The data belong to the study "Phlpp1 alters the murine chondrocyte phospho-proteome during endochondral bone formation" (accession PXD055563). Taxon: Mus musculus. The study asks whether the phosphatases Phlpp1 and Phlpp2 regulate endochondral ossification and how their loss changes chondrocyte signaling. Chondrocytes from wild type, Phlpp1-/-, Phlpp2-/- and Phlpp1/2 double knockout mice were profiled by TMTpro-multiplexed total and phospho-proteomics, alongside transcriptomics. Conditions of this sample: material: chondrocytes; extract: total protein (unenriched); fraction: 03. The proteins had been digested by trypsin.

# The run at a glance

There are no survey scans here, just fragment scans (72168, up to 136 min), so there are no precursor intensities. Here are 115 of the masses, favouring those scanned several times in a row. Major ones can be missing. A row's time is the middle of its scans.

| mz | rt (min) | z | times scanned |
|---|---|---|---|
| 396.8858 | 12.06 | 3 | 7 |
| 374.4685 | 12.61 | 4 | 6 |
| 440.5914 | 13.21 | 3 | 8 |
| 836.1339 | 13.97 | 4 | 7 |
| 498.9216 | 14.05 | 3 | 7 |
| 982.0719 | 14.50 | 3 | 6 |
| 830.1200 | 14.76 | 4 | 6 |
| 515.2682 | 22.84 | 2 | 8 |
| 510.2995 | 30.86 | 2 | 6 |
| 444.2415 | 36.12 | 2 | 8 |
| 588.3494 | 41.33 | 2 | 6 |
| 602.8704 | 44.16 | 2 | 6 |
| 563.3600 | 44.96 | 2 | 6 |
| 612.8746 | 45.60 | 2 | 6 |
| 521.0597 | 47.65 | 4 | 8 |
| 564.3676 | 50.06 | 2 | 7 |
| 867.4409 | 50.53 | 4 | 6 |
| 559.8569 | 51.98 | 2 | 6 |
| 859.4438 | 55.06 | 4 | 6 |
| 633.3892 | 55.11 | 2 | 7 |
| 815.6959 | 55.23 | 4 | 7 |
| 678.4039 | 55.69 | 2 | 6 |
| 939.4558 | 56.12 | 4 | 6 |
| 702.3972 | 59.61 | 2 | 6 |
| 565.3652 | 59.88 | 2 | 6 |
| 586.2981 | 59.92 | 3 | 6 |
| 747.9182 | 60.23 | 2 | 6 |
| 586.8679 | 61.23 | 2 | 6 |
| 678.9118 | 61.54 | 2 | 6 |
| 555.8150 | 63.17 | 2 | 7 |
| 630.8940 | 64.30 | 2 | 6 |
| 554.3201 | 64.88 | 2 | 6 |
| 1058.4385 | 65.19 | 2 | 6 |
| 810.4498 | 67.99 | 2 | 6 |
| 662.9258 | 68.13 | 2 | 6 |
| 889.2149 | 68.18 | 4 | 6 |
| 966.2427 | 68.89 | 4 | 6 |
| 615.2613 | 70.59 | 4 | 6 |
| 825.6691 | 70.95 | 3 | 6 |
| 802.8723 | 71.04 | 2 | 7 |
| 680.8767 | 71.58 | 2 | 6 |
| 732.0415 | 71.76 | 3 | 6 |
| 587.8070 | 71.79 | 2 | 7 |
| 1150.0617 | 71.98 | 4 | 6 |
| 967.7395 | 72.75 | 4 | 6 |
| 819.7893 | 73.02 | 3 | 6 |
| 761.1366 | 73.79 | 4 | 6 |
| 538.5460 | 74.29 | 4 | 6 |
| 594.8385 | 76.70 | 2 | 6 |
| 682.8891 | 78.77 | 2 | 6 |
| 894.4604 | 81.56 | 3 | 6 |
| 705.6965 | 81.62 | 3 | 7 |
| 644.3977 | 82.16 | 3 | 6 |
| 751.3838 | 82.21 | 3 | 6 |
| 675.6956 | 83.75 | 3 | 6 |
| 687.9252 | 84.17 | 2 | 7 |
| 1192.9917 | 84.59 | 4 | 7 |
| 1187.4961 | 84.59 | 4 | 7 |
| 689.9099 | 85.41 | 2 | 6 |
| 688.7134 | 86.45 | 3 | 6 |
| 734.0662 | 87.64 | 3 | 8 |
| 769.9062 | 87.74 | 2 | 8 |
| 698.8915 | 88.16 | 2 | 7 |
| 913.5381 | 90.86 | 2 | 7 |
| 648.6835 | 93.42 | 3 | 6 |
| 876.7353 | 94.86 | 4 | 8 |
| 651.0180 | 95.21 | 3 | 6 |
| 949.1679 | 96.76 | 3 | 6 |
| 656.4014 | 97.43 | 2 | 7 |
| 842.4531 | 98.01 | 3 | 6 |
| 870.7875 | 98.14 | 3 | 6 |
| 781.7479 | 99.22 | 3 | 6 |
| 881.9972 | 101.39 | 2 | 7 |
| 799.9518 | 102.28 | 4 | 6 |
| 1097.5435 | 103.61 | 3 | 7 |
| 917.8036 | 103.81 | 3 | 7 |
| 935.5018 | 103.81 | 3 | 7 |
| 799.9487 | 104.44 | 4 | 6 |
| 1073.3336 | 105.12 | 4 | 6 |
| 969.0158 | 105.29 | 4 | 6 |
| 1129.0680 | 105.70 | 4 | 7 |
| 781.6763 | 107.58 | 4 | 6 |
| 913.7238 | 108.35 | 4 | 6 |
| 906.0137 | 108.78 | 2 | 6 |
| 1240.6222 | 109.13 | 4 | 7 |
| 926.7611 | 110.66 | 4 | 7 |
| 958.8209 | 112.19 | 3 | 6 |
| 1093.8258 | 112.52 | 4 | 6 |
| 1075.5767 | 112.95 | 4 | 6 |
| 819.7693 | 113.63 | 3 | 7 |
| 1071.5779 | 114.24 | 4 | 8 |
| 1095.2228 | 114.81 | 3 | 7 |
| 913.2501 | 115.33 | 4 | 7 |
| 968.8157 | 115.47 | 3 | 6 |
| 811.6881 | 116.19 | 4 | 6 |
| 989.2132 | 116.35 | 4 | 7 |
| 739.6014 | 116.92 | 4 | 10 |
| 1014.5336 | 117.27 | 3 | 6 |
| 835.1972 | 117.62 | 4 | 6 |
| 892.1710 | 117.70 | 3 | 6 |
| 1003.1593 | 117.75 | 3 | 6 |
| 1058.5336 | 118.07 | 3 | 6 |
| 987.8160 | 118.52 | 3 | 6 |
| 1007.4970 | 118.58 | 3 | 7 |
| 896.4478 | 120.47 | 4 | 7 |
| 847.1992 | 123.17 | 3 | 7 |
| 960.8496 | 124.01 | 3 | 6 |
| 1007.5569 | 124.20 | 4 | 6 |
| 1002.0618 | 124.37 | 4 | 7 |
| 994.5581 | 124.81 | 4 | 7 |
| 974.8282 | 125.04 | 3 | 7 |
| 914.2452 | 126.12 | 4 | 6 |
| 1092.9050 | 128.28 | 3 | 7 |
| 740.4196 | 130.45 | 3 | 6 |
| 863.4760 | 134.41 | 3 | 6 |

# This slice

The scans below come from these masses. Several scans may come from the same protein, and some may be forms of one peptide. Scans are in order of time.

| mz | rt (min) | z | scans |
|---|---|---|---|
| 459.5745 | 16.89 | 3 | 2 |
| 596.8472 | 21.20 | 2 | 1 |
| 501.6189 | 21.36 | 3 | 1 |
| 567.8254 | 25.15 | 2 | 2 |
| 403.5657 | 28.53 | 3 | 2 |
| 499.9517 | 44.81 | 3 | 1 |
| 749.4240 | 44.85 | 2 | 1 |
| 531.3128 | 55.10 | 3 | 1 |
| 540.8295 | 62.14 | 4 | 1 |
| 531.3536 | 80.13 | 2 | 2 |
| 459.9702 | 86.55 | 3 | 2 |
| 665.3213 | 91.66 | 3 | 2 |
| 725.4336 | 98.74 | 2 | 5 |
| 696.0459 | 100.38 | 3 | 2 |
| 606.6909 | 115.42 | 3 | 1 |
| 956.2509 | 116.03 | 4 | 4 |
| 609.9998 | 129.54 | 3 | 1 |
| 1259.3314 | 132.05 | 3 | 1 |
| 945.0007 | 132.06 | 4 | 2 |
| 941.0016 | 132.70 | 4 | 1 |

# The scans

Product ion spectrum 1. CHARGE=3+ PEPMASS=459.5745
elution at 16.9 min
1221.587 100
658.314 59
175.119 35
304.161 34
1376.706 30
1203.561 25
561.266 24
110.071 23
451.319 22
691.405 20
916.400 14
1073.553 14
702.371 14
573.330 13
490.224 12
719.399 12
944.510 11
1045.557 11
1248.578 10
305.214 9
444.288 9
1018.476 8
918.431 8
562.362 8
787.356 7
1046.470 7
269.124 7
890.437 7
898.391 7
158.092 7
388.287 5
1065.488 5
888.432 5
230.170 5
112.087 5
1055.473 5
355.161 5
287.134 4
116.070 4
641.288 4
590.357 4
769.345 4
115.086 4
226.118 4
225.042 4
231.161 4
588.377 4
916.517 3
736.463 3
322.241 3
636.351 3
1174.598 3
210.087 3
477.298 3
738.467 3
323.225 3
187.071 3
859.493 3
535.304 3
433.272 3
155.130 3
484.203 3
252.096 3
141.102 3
Match: (tmtpro)-REEPAGEER, probability 99%
Peaks accounted for:
| m/z | ion |
|---|---|
| 175.119 | y1 |
| 304.161 | y2 |
| 490.224 | y4 |
| 561.266 | y5 |
| 658.314 | y6 |
| 787.356 | y7 |
| 916.400 | y8 |
| 231.161 | b1++ |
| 590.357 | b2 |
| 719.399 | b3 |
| 944.510 | b6 |
| 1073.553 | b7 |
| 158.092 | y1-NH3 |
| 287.134 | y2-NH3 |
| 641.288 | y6-NH3 |
| 769.345 | y7-H2O |
| 898.391 | y8-H2O |
| 573.330 | b2-NH3 |
| 702.371 | b3-NH3 |
| 562.362 | a2 |
| 691.405 | a3 |
| 916.517 | a6 |
| 1045.557 | a7 |
| 1376.706 | p |
| 187.071 | int(GE) |
| 226.118 | int(PAG) |
| 355.161 | int(EPAG) |
| 484.203 | int(PAGEE) |
| 112.087 | imm. R-NH3 |
| 305.214 | whole tag |

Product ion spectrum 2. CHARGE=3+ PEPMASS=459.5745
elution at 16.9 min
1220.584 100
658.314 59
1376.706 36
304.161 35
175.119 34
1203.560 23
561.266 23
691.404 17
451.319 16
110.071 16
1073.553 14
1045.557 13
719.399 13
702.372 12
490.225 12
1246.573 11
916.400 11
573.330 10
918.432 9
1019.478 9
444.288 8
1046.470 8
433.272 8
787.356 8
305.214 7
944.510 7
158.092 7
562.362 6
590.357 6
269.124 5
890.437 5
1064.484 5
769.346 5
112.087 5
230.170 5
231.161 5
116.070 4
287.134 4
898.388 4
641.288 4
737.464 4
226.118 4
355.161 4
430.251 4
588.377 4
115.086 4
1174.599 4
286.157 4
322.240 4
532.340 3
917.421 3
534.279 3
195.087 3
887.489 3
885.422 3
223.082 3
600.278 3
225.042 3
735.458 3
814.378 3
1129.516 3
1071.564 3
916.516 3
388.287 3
Same precursor as scan 1 and at about the same time. Shared peaks include scan 1's b7, y1, y2, y4, y5, y6, y7 and y8.
Match: (tmtpro)-REEPAGEER, probability 99%
Peaks accounted for:
| m/z | ion |
|---|---|
| 175.119 | y1 |
| 304.161 | y2 |
| 490.225 | y4 |
| 561.266 | y5 |
| 658.314 | y6 |
| 787.356 | y7 |
| 916.400 | y8 |
| 231.161 | b1++ |
| 590.357 | b2 |
| 719.399 | b3 |
| 887.489 | b5 |
| 944.510 | b6 |
| 1073.553 | b7 |
| 158.092 | y1-NH3 |
| 287.134 | y2-NH3 |
| 641.288 | y6-NH3 |
| 769.346 | y7-H2O |
| 898.388 | y8-H2O |
| 573.330 | b2-NH3 |
| 702.372 | b3-NH3 |
| 562.362 | a2 |
| 691.404 | a3 |
| 916.516 | a6 |
| 1045.557 | a7 |
| 1376.706 | p |
| 226.118 | int(PAG) |
| 355.161 | int(EPAG) |
| 112.087 | imm. R-NH3 |
| 305.214 | whole tag |

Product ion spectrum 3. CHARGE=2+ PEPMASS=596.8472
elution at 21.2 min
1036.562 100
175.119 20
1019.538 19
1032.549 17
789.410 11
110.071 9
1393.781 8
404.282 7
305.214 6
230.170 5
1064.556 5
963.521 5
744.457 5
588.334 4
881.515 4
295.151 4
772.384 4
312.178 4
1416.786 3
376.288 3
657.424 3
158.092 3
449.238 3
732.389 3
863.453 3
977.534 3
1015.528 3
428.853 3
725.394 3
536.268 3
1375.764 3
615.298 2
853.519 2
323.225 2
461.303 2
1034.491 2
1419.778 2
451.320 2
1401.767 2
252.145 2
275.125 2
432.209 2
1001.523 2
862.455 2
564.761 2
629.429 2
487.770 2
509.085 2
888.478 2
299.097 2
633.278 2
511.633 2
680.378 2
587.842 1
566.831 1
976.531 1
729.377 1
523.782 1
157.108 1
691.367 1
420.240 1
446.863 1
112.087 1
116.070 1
Match: (tmtpro)-VGPVSHHR, probability 99%
Peaks accounted for:
| m/z | ion |
|---|---|
| 175.119 | y1 |
| 312.178 | y2 |
| 449.238 | y3 |
| 536.268 | y4 |
| 732.389 | y6 |
| 789.410 | y7 |
| 404.282 | b1 |
| 461.303 | b2 |
| 657.424 | b4 |
| 744.457 | b5 |
| 881.515 | b6 |
| 157.108 | y1-H2O |
| 158.092 | y1-NH3 |
| 295.151 | y2-NH3 |
| 432.209 | y3-NH3 |
| 772.384 | y7-NH3 |
| 376.288 | a1 |
| 629.429 | a4 |
| 853.519 | a6 |
| 587.842 | p-H2O++ |
| 588.334 | p-NH3++ |
| 110.071 | imm. H |
| 112.087 | imm. R-NH3 |
| 305.214 | whole tag |

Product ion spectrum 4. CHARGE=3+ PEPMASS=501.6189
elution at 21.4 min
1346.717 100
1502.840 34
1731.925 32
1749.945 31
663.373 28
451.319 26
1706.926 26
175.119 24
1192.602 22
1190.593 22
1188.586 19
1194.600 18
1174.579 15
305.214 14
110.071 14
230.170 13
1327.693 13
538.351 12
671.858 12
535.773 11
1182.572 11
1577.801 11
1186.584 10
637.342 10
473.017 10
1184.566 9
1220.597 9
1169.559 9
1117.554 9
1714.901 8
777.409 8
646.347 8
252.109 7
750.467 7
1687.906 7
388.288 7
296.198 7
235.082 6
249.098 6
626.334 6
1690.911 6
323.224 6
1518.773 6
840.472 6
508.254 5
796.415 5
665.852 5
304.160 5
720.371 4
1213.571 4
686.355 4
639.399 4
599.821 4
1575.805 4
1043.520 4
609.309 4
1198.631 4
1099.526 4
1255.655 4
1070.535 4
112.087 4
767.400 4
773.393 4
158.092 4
Match: (tmtpro)-RSDNSTSK(tmtpro), probability 90%
Peaks accounted for:
| m/z | ion |
|---|---|
| 451.319 | y1 |
| 538.351 | y2 |
| 639.399 | y3 |
| 840.472 | y5 |
| 663.373 | b3 |
| 777.409 | b4 |
| 646.347 | b3-NH3 |
| 1502.840 | p |
| 112.087 | imm. R-NH3 |
| 305.214 | whole tag |

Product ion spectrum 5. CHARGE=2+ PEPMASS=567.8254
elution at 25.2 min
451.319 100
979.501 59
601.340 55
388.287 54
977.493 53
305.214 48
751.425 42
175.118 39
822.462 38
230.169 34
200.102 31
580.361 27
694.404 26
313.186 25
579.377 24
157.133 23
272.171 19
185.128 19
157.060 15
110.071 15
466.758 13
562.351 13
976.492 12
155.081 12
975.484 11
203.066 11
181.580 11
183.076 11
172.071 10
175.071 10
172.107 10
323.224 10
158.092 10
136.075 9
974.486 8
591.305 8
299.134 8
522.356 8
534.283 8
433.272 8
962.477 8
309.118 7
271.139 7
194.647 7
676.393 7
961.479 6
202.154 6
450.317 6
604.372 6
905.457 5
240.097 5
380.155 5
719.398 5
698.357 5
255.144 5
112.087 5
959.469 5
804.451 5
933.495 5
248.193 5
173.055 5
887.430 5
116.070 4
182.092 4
Match: LAQAGNEK(tmtpro), probability 99%
Peaks accounted for:
| m/z | ion |
|---|---|
| 451.319 | y1 |
| 580.361 | y2 |
| 694.404 | y3 |
| 751.425 | y4 |
| 822.462 | y5 |
| 185.128 | b2 |
| 313.186 | b3 |
| 562.351 | y2-H2O |
| 676.393 | y3-H2O |
| 804.451 | y5-H2O |
| 933.495 | y6-NH3 |
| 466.758 | y6-H2O++ |
| 157.133 | a2 |
| 271.139 | int(AQA) |
| 305.214 | whole tag |

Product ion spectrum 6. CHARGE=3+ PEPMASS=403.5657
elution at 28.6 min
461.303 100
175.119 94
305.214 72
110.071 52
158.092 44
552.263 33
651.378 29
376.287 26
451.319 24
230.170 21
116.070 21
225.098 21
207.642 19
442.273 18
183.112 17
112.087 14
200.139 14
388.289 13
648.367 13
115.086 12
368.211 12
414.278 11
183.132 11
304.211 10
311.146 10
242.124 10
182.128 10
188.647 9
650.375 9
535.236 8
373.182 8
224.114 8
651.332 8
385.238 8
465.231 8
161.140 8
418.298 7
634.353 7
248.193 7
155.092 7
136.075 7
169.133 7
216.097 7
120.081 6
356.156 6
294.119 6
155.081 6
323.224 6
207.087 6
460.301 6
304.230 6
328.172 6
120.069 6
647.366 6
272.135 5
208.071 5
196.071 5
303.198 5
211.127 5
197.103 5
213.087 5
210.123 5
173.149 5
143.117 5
Compared with scan 3, the neutral mass is about 16.00 Da heavier. Recurring here: that scan's b2 and y1. Shifted by that mass: that scan's y2 to 328.172, y3 to 465.231, y4 to 552.263.
Match: (tmtpro)-VGPVSHH(ox)R, probability 75%
Peaks accounted for:
| m/z | ion |
|---|---|
| 175.119 | y1 |
| 328.172 | y2 |
| 465.231 | y3 |
| 552.263 | y4 |
| 651.332 | y5 |
| 461.303 | b2 |
| 158.092 | y1-NH3 |
| 311.146 | y2-NH3 |
| 535.236 | y4-NH3 |
| 376.287 | a1 |
| 155.081 | int(GP) |
| 197.103 | int(SH-CO) |
| 207.087 | int(SH-H2O) |
| 225.098 | int(SH) |
| 110.071 | imm. H |
| 112.087 | imm. R-NH3 |
| 305.214 | whole tag |

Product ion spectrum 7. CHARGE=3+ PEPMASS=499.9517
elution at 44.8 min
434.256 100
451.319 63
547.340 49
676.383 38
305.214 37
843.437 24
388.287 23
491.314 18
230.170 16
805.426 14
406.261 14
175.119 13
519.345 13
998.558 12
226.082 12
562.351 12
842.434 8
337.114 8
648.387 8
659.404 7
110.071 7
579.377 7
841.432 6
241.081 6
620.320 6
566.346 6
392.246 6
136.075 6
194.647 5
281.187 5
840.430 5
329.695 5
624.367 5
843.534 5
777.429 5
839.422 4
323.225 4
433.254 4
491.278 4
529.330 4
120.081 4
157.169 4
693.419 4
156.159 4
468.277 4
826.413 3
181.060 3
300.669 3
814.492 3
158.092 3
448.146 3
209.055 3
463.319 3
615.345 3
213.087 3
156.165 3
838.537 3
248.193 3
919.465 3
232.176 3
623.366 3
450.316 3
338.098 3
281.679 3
Match: (tmtpro)-EIEENQK(tmtpro), probability 98%
Peaks accounted for:
| m/z | ion |
|---|---|
| 451.319 | y1 |
| 579.377 | y2 |
| 693.419 | y3 |
| 434.256 | b1 |
| 547.340 | b2 |
| 676.383 | b3 |
| 805.426 | b4 |
| 919.465 | b5 |
| 562.351 | y2-NH3 |
| 281.679 | y2-NH3++ |
| 529.330 | b2-H2O |
| 406.261 | a1 |
| 519.345 | a2 |
| 648.387 | a3 |
| 777.429 | a4 |
| 305.214 | whole tag |

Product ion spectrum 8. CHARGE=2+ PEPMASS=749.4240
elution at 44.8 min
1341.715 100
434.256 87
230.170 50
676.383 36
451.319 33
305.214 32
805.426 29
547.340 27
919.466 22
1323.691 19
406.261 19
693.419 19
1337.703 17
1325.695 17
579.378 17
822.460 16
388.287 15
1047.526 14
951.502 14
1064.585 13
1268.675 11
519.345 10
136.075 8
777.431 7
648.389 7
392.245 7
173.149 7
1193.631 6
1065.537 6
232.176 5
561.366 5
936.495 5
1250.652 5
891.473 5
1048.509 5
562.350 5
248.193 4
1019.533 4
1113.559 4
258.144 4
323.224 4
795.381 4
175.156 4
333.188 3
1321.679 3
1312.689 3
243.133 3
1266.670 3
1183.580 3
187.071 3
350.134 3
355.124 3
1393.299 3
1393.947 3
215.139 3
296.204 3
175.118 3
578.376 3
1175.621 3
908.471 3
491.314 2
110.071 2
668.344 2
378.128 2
Same neutral mass as scan 7, in a different charge state and at about the same time. Shared peaks include scan 7's b1, b2, b3, b4, b5, y1, y2 and y3.
Match: (tmtpro)-EIEENQK(tmtpro), probability 99%
Peaks accounted for:
| m/z | ion |
|---|---|
| 451.319 | y1 |
| 579.378 | y2 |
| 693.419 | y3 |
| 822.460 | y4 |
| 951.502 | y5 |
| 1064.585 | y6 |
| 434.256 | b1 |
| 547.340 | b2 |
| 676.383 | b3 |
| 805.426 | b4 |
| 919.466 | b5 |
| 1047.526 | b6 |
| 561.366 | y2-H2O |
| 562.350 | y2-NH3 |
| 406.261 | a1 |
| 519.345 | a2 |
| 648.389 | a3 |
| 777.431 | a4 |
| 891.473 | a5 |
| 1019.533 | a6 |
| 215.139 | int(IE-CO) |
| 243.133 | int(IE) |
| 305.214 | whole tag |

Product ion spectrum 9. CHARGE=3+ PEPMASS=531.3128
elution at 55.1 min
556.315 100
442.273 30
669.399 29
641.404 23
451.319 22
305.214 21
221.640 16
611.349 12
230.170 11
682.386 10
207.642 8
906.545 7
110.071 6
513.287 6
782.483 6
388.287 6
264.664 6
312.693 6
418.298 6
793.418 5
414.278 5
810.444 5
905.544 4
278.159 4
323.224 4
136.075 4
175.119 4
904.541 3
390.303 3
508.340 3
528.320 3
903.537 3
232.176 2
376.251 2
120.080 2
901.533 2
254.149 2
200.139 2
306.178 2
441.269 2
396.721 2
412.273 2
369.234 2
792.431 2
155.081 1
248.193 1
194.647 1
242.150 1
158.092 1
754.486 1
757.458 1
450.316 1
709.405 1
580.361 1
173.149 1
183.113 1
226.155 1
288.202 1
Match: (tmtpro)-HNLLQAC(cam)K(tmtpro), probability 99%
Peaks accounted for:
| m/z | ion |
|---|---|
| 451.319 | y1 |
| 611.349 | y2 |
| 306.178 | y2++ |
| 682.386 | y3 |
| 810.444 | y4 |
| 442.273 | b1 |
| 221.640 | b1++ |
| 556.315 | b2 |
| 669.399 | b3 |
| 782.483 | b4 |
| 792.431 | y4-H2O |
| 793.418 | y4-NH3 |
| 414.278 | a1 |
| 528.320 | a2 |
| 641.404 | a3 |
| 754.486 | a4 |
| 242.150 | int(LQ) |
| 110.071 | imm. H |
| 305.214 | whole tag |

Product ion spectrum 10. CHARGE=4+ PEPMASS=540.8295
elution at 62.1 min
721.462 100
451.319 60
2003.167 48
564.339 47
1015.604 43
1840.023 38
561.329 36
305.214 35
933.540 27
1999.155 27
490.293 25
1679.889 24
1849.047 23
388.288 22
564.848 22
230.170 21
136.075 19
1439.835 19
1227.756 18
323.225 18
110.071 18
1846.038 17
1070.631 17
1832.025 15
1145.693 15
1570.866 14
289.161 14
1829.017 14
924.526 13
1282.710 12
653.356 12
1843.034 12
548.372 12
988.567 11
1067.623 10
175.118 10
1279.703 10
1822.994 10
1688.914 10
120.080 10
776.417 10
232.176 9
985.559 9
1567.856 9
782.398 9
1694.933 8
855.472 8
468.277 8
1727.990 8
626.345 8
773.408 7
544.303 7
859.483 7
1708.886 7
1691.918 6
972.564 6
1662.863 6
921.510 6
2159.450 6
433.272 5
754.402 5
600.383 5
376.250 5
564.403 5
Match: (tmtpro)-YK(tmtpro)DLVPDNRK(tmtpro), probability 99%
Peaks accounted for:
| m/z | ion |
|---|---|
| 451.319 | y1 |
| 721.462 | y3 |
| 933.540 | y5 |
| 1145.693 | y7 |
| 468.277 | b1 |
| 1015.604 | b3 |
| 564.848 | b4++ |
| 1227.756 | b5 |
| 1439.835 | b7 |
| 136.075 | imm. Y |
| 305.214 | whole tag |

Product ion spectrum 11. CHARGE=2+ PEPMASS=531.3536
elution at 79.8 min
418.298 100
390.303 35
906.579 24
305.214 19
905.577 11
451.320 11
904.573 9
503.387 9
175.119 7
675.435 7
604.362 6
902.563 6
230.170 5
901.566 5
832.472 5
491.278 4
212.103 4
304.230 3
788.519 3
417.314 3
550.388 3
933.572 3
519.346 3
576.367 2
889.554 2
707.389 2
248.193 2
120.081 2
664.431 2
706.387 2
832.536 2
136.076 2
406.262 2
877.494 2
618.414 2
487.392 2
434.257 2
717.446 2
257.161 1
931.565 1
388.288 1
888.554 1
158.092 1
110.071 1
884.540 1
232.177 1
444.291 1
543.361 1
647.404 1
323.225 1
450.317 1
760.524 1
Match: (tmtpro)-TLVGLVR, probability 90%
Peaks accounted for:
| m/z | ion |
|---|---|
| 175.119 | y1 |
| 444.291 | y4 |
| 543.361 | y5 |
| 406.262 | b1 |
| 519.346 | b2 |
| 618.414 | b3 |
| 675.435 | b4 |
| 788.519 | b5 |
| 158.092 | y1-NH3 |
| 257.161 | y2-NH3 |
| 760.524 | a5 |
| 305.214 | whole tag |
Probably co-isolated: (tmtpro)-EGLLDPNVK(tmtpro), 3+, precursor 531.65. Ions: y1 451.320, b2 491.278, y2 550.388, b3 604.362, y3 664.431, b4 717.446, b5 832.472

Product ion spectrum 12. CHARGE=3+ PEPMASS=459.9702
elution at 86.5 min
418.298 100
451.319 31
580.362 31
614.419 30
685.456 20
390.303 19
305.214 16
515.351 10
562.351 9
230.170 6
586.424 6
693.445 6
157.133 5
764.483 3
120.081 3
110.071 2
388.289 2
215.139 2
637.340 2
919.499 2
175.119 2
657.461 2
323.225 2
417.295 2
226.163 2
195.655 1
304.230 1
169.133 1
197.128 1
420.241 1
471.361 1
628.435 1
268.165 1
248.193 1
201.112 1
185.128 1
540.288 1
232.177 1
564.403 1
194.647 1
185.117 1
Match: (tmtpro)-LPVALEK(tmtpro), probability 60% / (tmtpro)-IPVAIEK(tmtpro), probability 40%
Peaks accounted for (best match):
| m/z | ion |
|---|---|
| 451.319 | y1 |
| 226.163 | y1++ |
| 580.362 | y2 |
| 693.445 | y3 |
| 764.483 | y4 |
| 418.298 | b1 |
| 515.351 | b2 |
| 614.419 | b3 |
| 685.456 | b4 |
| 562.351 | y2-H2O |
| 390.303 | a1 |
| 586.424 | a3 |
| 657.461 | a4 |
| 157.133 | int(AL-CO) |
| 169.133 | int(PV-CO) |
| 185.128 | int(AL) |
| 197.128 | int(PV) |
| 268.165 | int(PVA) |
| 305.214 | whole tag |

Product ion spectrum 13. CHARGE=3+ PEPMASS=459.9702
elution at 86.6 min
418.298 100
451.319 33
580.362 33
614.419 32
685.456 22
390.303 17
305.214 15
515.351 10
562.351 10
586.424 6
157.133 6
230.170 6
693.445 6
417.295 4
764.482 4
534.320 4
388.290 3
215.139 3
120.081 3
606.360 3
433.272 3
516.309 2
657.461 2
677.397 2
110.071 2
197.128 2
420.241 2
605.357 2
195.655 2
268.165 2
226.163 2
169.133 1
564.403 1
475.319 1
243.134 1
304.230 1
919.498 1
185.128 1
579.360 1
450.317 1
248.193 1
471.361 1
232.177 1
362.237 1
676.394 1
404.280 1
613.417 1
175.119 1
Match: (tmtpro)-LPVALEK(tmtpro), probability 60% / (tmtpro)-IPVAIEK(tmtpro), probability 40%
Peaks accounted for (best match):
| m/z | ion |
|---|---|
| 451.319 | y1 |
| 226.163 | y1++ |
| 580.362 | y2 |
| 693.445 | y3 |
| 764.482 | y4 |
| 418.298 | b1 |
| 515.351 | b2 |
| 614.419 | b3 |
| 685.456 | b4 |
| 562.351 | y2-H2O |
| 390.303 | a1 |
| 586.424 | a3 |
| 657.461 | a4 |
| 157.133 | int(AL-CO) |
| 169.133 | int(PV-CO) |
| 185.128 | int(AL) |
| 197.128 | int(PV) |
| 215.139 | int(LE-CO) |
| 243.134 | int(LE) |
| 268.165 | int(PVA) |
| 305.214 | whole tag |

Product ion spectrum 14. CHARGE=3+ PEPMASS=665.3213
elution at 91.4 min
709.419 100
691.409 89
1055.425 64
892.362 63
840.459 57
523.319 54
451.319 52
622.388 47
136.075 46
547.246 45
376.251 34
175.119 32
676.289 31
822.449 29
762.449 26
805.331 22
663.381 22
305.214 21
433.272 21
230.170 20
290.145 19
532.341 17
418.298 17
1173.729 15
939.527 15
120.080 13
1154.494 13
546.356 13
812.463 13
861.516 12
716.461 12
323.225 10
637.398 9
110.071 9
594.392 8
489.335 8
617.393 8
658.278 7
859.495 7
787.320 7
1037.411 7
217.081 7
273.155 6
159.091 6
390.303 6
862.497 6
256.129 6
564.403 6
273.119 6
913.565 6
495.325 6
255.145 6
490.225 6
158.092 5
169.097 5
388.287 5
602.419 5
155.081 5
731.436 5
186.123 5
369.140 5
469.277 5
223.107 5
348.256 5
Match: (tmtpro)-AFVSMVYSEEGAEDR, probability 99%
Peaks accounted for:
| m/z | ion |
|---|---|
| 175.119 | y1 |
| 290.145 | y2 |
| 490.225 | y4 |
| 547.246 | y5 |
| 676.289 | y6 |
| 805.331 | y7 |
| 892.362 | y8 |
| 1055.425 | y9 |
| 1154.494 | y10 |
| 376.251 | b1 |
| 523.319 | b2 |
| 622.388 | b3 |
| 709.419 | b4 |
| 840.459 | b5 |
| 939.527 | b6 |
| 158.092 | y1-NH3 |
| 273.119 | y2-NH3 |
| 658.278 | y6-H2O |
| 787.320 | y7-H2O |
| 1037.411 | y9-H2O |
| 691.409 | b4-H2O |
| 822.449 | b5-H2O |
| 348.256 | a1 |
| 495.325 | a2 |
| 594.392 | a3 |
| 812.463 | a5 |
| 217.081 | int(SE) |
| 120.080 | imm. F |
| 136.075 | imm. Y |
| 305.214 | whole tag |

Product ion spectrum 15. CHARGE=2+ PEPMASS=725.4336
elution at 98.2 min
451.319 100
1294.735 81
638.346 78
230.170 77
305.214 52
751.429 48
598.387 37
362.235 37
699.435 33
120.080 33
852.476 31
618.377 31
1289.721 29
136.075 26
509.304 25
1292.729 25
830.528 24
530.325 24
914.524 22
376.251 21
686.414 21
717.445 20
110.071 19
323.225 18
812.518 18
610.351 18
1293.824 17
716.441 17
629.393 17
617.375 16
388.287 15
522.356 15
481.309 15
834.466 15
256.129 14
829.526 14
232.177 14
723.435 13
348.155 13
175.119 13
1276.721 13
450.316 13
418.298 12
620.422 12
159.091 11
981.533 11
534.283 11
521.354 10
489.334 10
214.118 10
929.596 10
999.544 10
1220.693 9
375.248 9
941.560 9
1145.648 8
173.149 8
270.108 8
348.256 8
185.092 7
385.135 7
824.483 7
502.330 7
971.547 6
Match: (tmtpro)-GFELTFK(tmtpro), probability 99%
Peaks accounted for:
| m/z | ion |
|---|---|
| 451.319 | y1 |
| 598.387 | y2 |
| 699.435 | y3 |
| 812.518 | y4 |
| 941.560 | y5 |
| 362.235 | b1 |
| 509.304 | b2 |
| 638.346 | b3 |
| 751.429 | b4 |
| 852.476 | b5 |
| 999.544 | b6 |
| 834.466 | b5-H2O |
| 981.533 | b6-H2O |
| 481.309 | a2 |
| 610.351 | a3 |
| 723.435 | a4 |
| 824.483 | a5 |
| 971.547 | a6 |
| 120.080 | imm. F |
| 305.214 | whole tag |

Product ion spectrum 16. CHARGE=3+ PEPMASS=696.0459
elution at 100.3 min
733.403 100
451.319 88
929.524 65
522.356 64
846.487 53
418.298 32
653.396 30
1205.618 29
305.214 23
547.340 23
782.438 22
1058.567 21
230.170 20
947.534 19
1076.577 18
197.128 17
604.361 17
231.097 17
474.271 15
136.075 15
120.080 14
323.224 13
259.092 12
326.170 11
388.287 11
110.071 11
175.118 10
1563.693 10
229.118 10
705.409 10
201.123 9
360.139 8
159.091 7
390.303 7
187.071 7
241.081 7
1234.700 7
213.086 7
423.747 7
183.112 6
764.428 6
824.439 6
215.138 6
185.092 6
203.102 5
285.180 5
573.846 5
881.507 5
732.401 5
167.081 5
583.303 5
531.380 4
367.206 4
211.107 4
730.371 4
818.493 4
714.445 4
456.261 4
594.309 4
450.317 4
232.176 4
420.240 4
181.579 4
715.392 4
Match: (tmtpro)-LEGELTEEVEMAK(tmtpro), probability 99%
Peaks accounted for:
| m/z | ion |
|---|---|
| 451.319 | y1 |
| 522.356 | y2 |
| 653.396 | y3 |
| 782.438 | y4 |
| 881.507 | y5 |
| 418.298 | b1 |
| 547.340 | b2 |
| 604.361 | b3 |
| 733.403 | b4 |
| 846.487 | b5 |
| 947.534 | b6 |
| 1076.577 | b7 |
| 1205.618 | b8 |
| 764.428 | y4-H2O |
| 715.392 | b4-H2O |
| 929.524 | b6-H2O |
| 1058.567 | b7-H2O |
| 390.303 | a1 |
| 705.409 | a4 |
| 818.493 | a5 |
| 187.071 | int(EG) |
| 197.128 | int(LT-H2O) |
| 201.123 | int(EV-CO) |
| 203.102 | int(TE-CO) |
| 211.107 | int(EV-H2O) |
| 213.086 | int(TE-H2O) |
| 215.138 | int(LT) |
| 229.118 | int(EV) |
| 231.097 | int(TE) |
| 241.081 | int(EE-H2O) |
| 259.092 | int(EE) |
| 360.139 | int(TEE) |
| 305.214 | whole tag |

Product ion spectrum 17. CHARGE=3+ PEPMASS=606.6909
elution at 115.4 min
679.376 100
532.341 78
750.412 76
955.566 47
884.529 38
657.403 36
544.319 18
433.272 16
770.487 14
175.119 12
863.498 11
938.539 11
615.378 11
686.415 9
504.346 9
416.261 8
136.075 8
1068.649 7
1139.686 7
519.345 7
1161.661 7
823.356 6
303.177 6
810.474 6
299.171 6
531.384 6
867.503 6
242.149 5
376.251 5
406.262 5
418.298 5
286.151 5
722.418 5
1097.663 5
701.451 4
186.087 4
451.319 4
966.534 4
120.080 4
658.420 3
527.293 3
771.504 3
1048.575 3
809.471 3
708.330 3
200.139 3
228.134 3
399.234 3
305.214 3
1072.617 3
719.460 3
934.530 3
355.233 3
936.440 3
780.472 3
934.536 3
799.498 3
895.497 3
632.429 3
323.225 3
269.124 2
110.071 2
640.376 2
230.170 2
Match: (tmtpro)-AGVM(ox)ALANLLQIQR, probability 99%
Peaks accounted for:
| m/z | ion |
|---|---|
| 175.119 | y1 |
| 303.177 | y2 |
| 416.261 | y3 |
| 544.319 | y4 |
| 657.403 | y5 |
| 770.487 | y6 |
| 884.529 | y7 |
| 955.566 | y8 |
| 1068.649 | y9 |
| 1139.686 | y10 |
| 376.251 | b1 |
| 433.272 | b2 |
| 532.341 | b3 |
| 679.376 | b4 |
| 750.412 | b5 |
| 863.498 | b6 |
| 934.536 | b7 |
| 1048.575 | b8 |
| 1161.661 | b9 |
| 286.151 | y2-NH3 |
| 399.234 | y3-NH3 |
| 527.293 | y4-NH3 |
| 640.376 | y5-NH3 |
| 867.503 | y7-NH3 |
| 938.539 | y8-NH3 |
| 615.378 | b4-CH4SO |
| 686.415 | b5-CH4SO |
| 799.498 | b6-CH4SO |
| 1097.663 | b9-CH4SO |
| 504.346 | a3 |
| 722.418 | a5 |
| 186.087 | int(AN) |
| 200.139 | int(NL-CO) |
| 228.134 | int(NL) |
| 242.149 | int(LQ) |
| 299.171 | int(LAN) |
| 355.233 | int(LLQ) |
| 305.214 | whole tag |

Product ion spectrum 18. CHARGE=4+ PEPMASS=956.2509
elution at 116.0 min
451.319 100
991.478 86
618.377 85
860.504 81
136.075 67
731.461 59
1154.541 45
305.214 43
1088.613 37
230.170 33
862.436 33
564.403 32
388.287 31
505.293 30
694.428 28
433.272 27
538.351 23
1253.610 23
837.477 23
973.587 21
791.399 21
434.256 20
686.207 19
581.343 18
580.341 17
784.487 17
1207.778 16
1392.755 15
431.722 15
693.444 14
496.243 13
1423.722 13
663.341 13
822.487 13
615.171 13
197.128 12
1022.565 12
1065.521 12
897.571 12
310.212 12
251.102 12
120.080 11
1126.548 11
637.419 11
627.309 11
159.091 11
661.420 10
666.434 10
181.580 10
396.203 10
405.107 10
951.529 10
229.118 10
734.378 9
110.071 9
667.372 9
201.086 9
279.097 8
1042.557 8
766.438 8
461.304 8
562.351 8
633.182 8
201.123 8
Match: (tmtpro)-EALIEIDYGDLC(cam)EDLK(tmtpro)DAQAEEEIK(tmtpro), probability 99%
Peaks accounted for:
| m/z | ion |
|---|---|
| 451.319 | y1 |
| 564.403 | y2 |
| 693.444 | y3 |
| 822.487 | y4 |
| 951.529 | y5 |
| 1022.565 | y6 |
| 434.256 | b1 |
| 505.293 | b2 |
| 618.377 | b3 |
| 731.461 | b4 |
| 860.504 | b5 |
| 973.587 | b6 |
| 1088.613 | b7 |
| 1423.722 | b10 |
| 201.086 | int(AE) |
| 201.123 | int(ID-CO) |
| 229.118 | int(ID) |
| 251.102 | int(DY-CO) |
| 279.097 | int(DY) |
| 405.107 | int(C(cam)ED) |
| 661.420 | int(DLK(tmtpro)) |
| 136.075 | imm. Y |
| 305.214 | whole tag |

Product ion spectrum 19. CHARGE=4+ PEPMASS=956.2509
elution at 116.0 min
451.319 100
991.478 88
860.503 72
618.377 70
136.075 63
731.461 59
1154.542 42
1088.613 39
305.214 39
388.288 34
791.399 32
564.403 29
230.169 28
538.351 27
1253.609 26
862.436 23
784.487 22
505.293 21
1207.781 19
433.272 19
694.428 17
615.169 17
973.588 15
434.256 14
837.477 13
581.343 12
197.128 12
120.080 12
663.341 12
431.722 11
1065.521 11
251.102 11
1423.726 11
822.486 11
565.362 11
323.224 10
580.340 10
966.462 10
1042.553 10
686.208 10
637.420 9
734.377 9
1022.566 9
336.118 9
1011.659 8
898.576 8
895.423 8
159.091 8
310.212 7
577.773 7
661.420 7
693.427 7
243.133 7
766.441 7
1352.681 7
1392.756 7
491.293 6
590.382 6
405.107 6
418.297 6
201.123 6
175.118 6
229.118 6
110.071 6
The same precursor as scan 18 and at about the same time. The peaks in common include scan 18's b5, b6, b7, b10, y1, y2, y4 and y6.
Match: (tmtpro)-EALIEIDYGDLC(cam)EDLK(tmtpro)DAQAEEEIK(tmtpro), probability 99%
Peaks accounted for:
| m/z | ion |
|---|---|
| 451.319 | y1 |
| 564.403 | y2 |
| 822.486 | y4 |
| 1022.566 | y6 |
| 434.256 | b1 |
| 505.293 | b2 |
| 618.377 | b3 |
| 731.461 | b4 |
| 860.503 | b5 |
| 973.588 | b6 |
| 1088.613 | b7 |
| 1423.726 | b10 |
| 590.382 | a3 |
| 201.123 | int(ID-CO) |
| 229.118 | int(ID) |
| 243.133 | int(IE) |
| 336.118 | int(DYG) |
| 405.107 | int(C(cam)ED) |
| 661.420 | int(DLK(tmtpro)) |
| 136.075 | imm. Y |
| 305.214 | whole tag |

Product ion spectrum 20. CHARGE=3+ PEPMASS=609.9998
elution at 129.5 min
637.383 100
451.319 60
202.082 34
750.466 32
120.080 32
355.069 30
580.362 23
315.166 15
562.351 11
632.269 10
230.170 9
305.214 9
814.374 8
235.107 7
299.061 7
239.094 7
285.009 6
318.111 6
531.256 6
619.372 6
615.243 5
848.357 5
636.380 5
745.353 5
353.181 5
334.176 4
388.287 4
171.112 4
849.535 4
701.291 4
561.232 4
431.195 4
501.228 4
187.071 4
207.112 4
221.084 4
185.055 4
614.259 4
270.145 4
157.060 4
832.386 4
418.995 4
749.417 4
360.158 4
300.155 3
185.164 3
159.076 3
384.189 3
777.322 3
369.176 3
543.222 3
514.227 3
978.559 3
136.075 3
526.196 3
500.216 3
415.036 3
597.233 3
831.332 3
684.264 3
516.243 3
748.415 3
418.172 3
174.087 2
Match: SNLMDAISFVLGEK(tmtpro), probability 99%
Peaks accounted for:
| m/z | ion |
|---|---|
| 451.319 | y1 |
| 580.362 | y2 |
| 637.383 | y3 |
| 750.466 | y4 |
| 849.535 | y5 |
| 202.082 | b2 |
| 315.166 | b3 |
| 561.232 | b5 |
| 632.269 | b6 |
| 745.353 | b7 |
| 832.386 | b8 |
| 562.351 | y2-H2O |
| 619.372 | y3-H2O |
| 748.415 | y11-H2O++ |
| 185.055 | b2-NH3 |
| 543.222 | b5-H2O |
| 614.259 | b6-H2O |
| 615.243 | b6-NH3 |
| 814.374 | b8-H2O |
| 174.087 | a2 |
| 159.076 | int(DA-CO) |
| 171.112 | int(LG) |
| 187.071 | int(DA) |
| 207.112 | int(SF-CO) |
| 235.107 | int(SF) |
| 300.155 | int(DAI) |
| 318.111 | int(MDA) |
| 334.176 | int(SFV) |
| 360.158 | int(LMD) |
| 431.195 | int(LMDA) |
| 120.080 | imm. F |
| 305.214 | whole tag |

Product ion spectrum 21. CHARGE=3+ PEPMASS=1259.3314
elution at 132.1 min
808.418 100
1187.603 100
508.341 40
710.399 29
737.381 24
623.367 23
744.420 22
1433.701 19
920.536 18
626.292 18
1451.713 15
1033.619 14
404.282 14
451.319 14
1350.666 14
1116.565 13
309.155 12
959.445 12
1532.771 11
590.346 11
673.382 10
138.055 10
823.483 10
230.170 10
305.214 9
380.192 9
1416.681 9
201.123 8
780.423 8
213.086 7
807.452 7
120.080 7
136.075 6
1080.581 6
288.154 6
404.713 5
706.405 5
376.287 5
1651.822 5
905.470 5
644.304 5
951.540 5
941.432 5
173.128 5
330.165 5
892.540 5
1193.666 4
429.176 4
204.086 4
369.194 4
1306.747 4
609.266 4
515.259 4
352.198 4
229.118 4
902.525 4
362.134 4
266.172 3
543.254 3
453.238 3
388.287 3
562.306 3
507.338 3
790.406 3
Match: (tmtpro)-VGEM(ox)APPNAYTVTDLVEYSIIIEQLSNGK(tmtpro), probability 90%
Peaks accounted for:
| m/z | ion |
|---|---|
| 451.319 | y1 |
| 508.341 | y2 |
| 404.282 | b1 |
| 590.346 | b3 |
| 737.381 | b4 |
| 808.418 | b5 |
| 905.470 | b6 |
| 1116.565 | b8 |
| 1187.603 | b9 |
| 1350.666 | b10 |
| 1451.713 | b11 |
| 1651.822 | b13 |
| 673.382 | b4-CH4SO |
| 744.420 | b5-CH4SO |
| 790.406 | b5-H2O |
| 1433.701 | b11-H2O |
| 1532.771 | b12-H2O |
| 376.287 | a1 |
| 780.423 | a5 |
| 173.128 | int(TV-CO) |
| 201.123 | int(TV) |
| 229.118 | int(DL) |
| 309.155 | int(PPN) |
| 330.165 | int(TDL) |
| 380.192 | int(APPN) |
| 543.254 | int(PPNAY) |
| 644.304 | int(PPNAYT) |
| 136.075 | imm. Y |
| 305.214 | whole tag |

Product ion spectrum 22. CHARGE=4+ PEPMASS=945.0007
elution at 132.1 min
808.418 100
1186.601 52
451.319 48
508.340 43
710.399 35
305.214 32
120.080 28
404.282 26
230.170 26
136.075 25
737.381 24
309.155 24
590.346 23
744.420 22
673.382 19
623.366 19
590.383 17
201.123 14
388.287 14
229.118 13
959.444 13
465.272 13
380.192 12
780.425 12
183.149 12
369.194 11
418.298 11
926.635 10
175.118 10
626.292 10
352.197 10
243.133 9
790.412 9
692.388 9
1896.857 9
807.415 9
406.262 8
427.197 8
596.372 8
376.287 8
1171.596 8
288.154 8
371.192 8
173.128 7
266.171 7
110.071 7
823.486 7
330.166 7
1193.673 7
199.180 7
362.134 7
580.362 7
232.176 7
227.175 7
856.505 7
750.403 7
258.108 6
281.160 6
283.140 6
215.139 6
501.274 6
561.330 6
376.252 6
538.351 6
Compared with scan 21, the neutral mass is about 1.00 Da heavier. Shared peaks include scan 21's b1, b3, b4, b5, y1 and y2.
Match: (tmtpro)-VGEM(ox)APPNAYTVTDLVEYSIIIEQLSN(deam)GK(tmtpro), probability 90%
Peaks accounted for:
| m/z | ion |
|---|---|
| 451.319 | y1 |
| 508.340 | y2 |
| 623.366 | y3 |
| 710.399 | y4 |
| 823.486 | y5 |
| 1193.673 | y8 |
| 404.282 | b1 |
| 590.346 | b3 |
| 737.381 | b4 |
| 808.418 | b5 |
| 692.388 | y4-H2O |
| 673.382 | b4-CH4SO |
| 744.420 | b5-CH4SO |
| 790.412 | b5-H2O |
| 376.287 | a1 |
| 780.425 | a5 |
| 283.140 | int(PNA) |
| 309.155 | int(PPN) |
| 330.166 | int(TDL) |
| 371.192 | int(IEQ) |
| 380.192 | int(APPN) |
| 136.075 | imm. Y |
| 305.214 | whole tag |

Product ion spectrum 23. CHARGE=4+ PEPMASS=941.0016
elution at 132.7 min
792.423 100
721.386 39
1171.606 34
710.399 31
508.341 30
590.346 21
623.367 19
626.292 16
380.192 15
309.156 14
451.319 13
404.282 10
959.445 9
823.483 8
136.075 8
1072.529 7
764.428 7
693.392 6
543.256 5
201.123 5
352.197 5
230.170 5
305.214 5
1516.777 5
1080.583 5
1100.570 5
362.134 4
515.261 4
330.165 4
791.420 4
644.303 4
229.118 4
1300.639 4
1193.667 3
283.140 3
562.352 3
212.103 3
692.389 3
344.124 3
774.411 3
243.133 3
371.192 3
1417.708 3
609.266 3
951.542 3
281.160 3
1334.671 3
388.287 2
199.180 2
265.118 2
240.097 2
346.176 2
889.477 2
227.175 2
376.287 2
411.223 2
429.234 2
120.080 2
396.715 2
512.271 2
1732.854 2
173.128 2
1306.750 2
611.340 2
Against scan 22, the neutral mass is about 16.00 Da lighter. Shared peaks include that scan's b1, b3, y1, y2, y3, y4, y5 and y8. Shifted by that mass: scan 22's b4 to 721.386, b5 to 792.423.
Match: (tmtpro)-VGEMAPPNAYTVTDLVEYSIIIEQLSN(deam)GK(tmtpro), probability 99%
Peaks accounted for:
| m/z | ion |
|---|---|
| 451.319 | y1 |
| 508.341 | y2 |
| 623.367 | y3 |
| 710.399 | y4 |
| 823.483 | y5 |
| 951.542 | y6 |
| 1080.583 | y7 |
| 1193.667 | y8 |
| 1306.750 | y9 |
| 404.282 | b1 |
| 590.346 | b3 |
| 721.386 | b4 |
| 792.423 | b5 |
| 889.477 | b6 |
| 1100.570 | b8 |
| 1171.606 | b9 |
| 1334.671 | b10 |
| 692.389 | y4-H2O |
| 774.411 | b5-H2O |
| 1417.708 | b11-H2O |
| 1516.777 | b12-H2O |
| 1732.854 | b14-H2O |
| 376.287 | a1 |
| 562.352 | a3 |
| 693.392 | a4 |
| 764.428 | a5 |
| 173.128 | int(TV-CO) |
| 199.180 | int(II-CO) |
| 201.123 | int(TV) |
| 212.103 | int(PN) |
| 227.175 | int(II) |
| 229.118 | int(DL) |
| 243.133 | int(IE) |
| 265.118 | int(YT) |
| 283.140 | int(PNA) |
| 309.156 | int(PPN) |
| 330.165 | int(TDL) |
| 371.192 | int(IEQ) |
| 380.192 | int(APPN) |
| 429.234 | int(VTDL) |
| 543.256 | int(PPNAY) |
| 644.303 | int(PPNAYT) |
| 136.075 | imm. Y |
| 305.214 | whole tag |

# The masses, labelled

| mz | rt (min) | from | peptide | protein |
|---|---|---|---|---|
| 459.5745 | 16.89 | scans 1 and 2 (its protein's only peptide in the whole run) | (tmtpro)-REEPAGEER | Lrch4 (rests on one peptide) |
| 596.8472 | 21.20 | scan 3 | (tmtpro)-VGPVSHHR | Ddost |
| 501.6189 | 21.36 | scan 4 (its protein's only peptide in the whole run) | (tmtpro)-RSDNSTSK(tmtpro) | Uncharacterized protein C19orf47 homolog (Q8R3Y5) (rests on one peptide) |
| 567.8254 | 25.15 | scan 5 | LAQAGNEK(tmtpro) | Xpo7 |
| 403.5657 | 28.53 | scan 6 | (tmtpro)-VGPVSHH(ox)R (uncertain) | Ddost, if the peptide is right |
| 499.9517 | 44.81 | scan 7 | (tmtpro)-EIEENQK(tmtpro) | Smc1a |
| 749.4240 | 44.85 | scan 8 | (tmtpro)-EIEENQK(tmtpro) | Smc1a |
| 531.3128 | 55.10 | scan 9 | (tmtpro)-HNLLQAC(cam)K(tmtpro) | Smc1a |
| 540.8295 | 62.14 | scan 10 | (tmtpro)-YK(tmtpro)DLVPDNRK(tmtpro) | RTRAF |
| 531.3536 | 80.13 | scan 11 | (tmtpro)-TLVGLVR | Xpo7 |
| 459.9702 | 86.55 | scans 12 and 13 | (tmtpro)-LPVALEK(tmtpro) (I or L uncertain) | RTRAF (or a close relative) |
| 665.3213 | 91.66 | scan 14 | (tmtpro)-AFVSMVYSEEGAEDR | Smc1a |
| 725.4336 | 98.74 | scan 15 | (tmtpro)-GFELTFK(tmtpro) | Ddost |
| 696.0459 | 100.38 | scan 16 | (tmtpro)-LEGELTEEVEMAK(tmtpro) | Smc1a |
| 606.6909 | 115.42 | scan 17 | (tmtpro)-AGVM(ox)ALANLLQIQR | RTRAF |
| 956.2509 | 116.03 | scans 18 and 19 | (tmtpro)-EALIEIDYGDLC(cam)EDLK(tmtpro)DAQAEEEIK(tmtpro) | Smc1a |
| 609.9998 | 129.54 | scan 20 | SNLMDAISFVLGEK(tmtpro) | Smc1a |
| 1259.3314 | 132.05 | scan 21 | (tmtpro)-VGEM(ox)APPNAYTVTDLVEYSIIIEQLSNGK(tmtpro) | Ddost |
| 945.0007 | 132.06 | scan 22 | (tmtpro)-VGEM(ox)APPNAYTVTDLVEYSIIIEQLSN(deam)GK(tmtpro) | Ddost |
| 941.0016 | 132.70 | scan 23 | (tmtpro)-VGEMAPPNAYTVTDLVEYSIIIEQLSN(deam)GK(tmtpro) | Ddost |

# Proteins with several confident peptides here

- Scans 3, 15, 21, 22 and 23: 3 peptides of Dolichyl-diphosphooligosaccharide--protein glycosyltransferase 48 kDa subunit (Ddost, O54734). These scans cover residues 56-62 and 293-329 of its 441 residues. Scan 6 may belong here too.
- Scans 5 and 11: 2 peptides of Exportin-7 (Xpo7, Q9EPK7). These scans cover residues 538-545 and 718-724 of its 1087 residues.
- Scans 7, 8, 9, 14, 16, 18, 19 and 20: 6 peptides of Structural maintenance of chromosomes protein 1A (Smc1a, Q9CU62). These scans cover residues 39-52, 78-92, 427-433, 455-467, 927-934 and 976-1000 of its 1233 residues.
- Scans 10, 12, 13 and 17: 3 peptides of RNA transcription, translation and transport factor protein (RTRAF, Q9CQE8). These scans cover residues 99-108, 132-145 and 179-185 of its 244 residues. 1 of the peptides could also come from a close relative.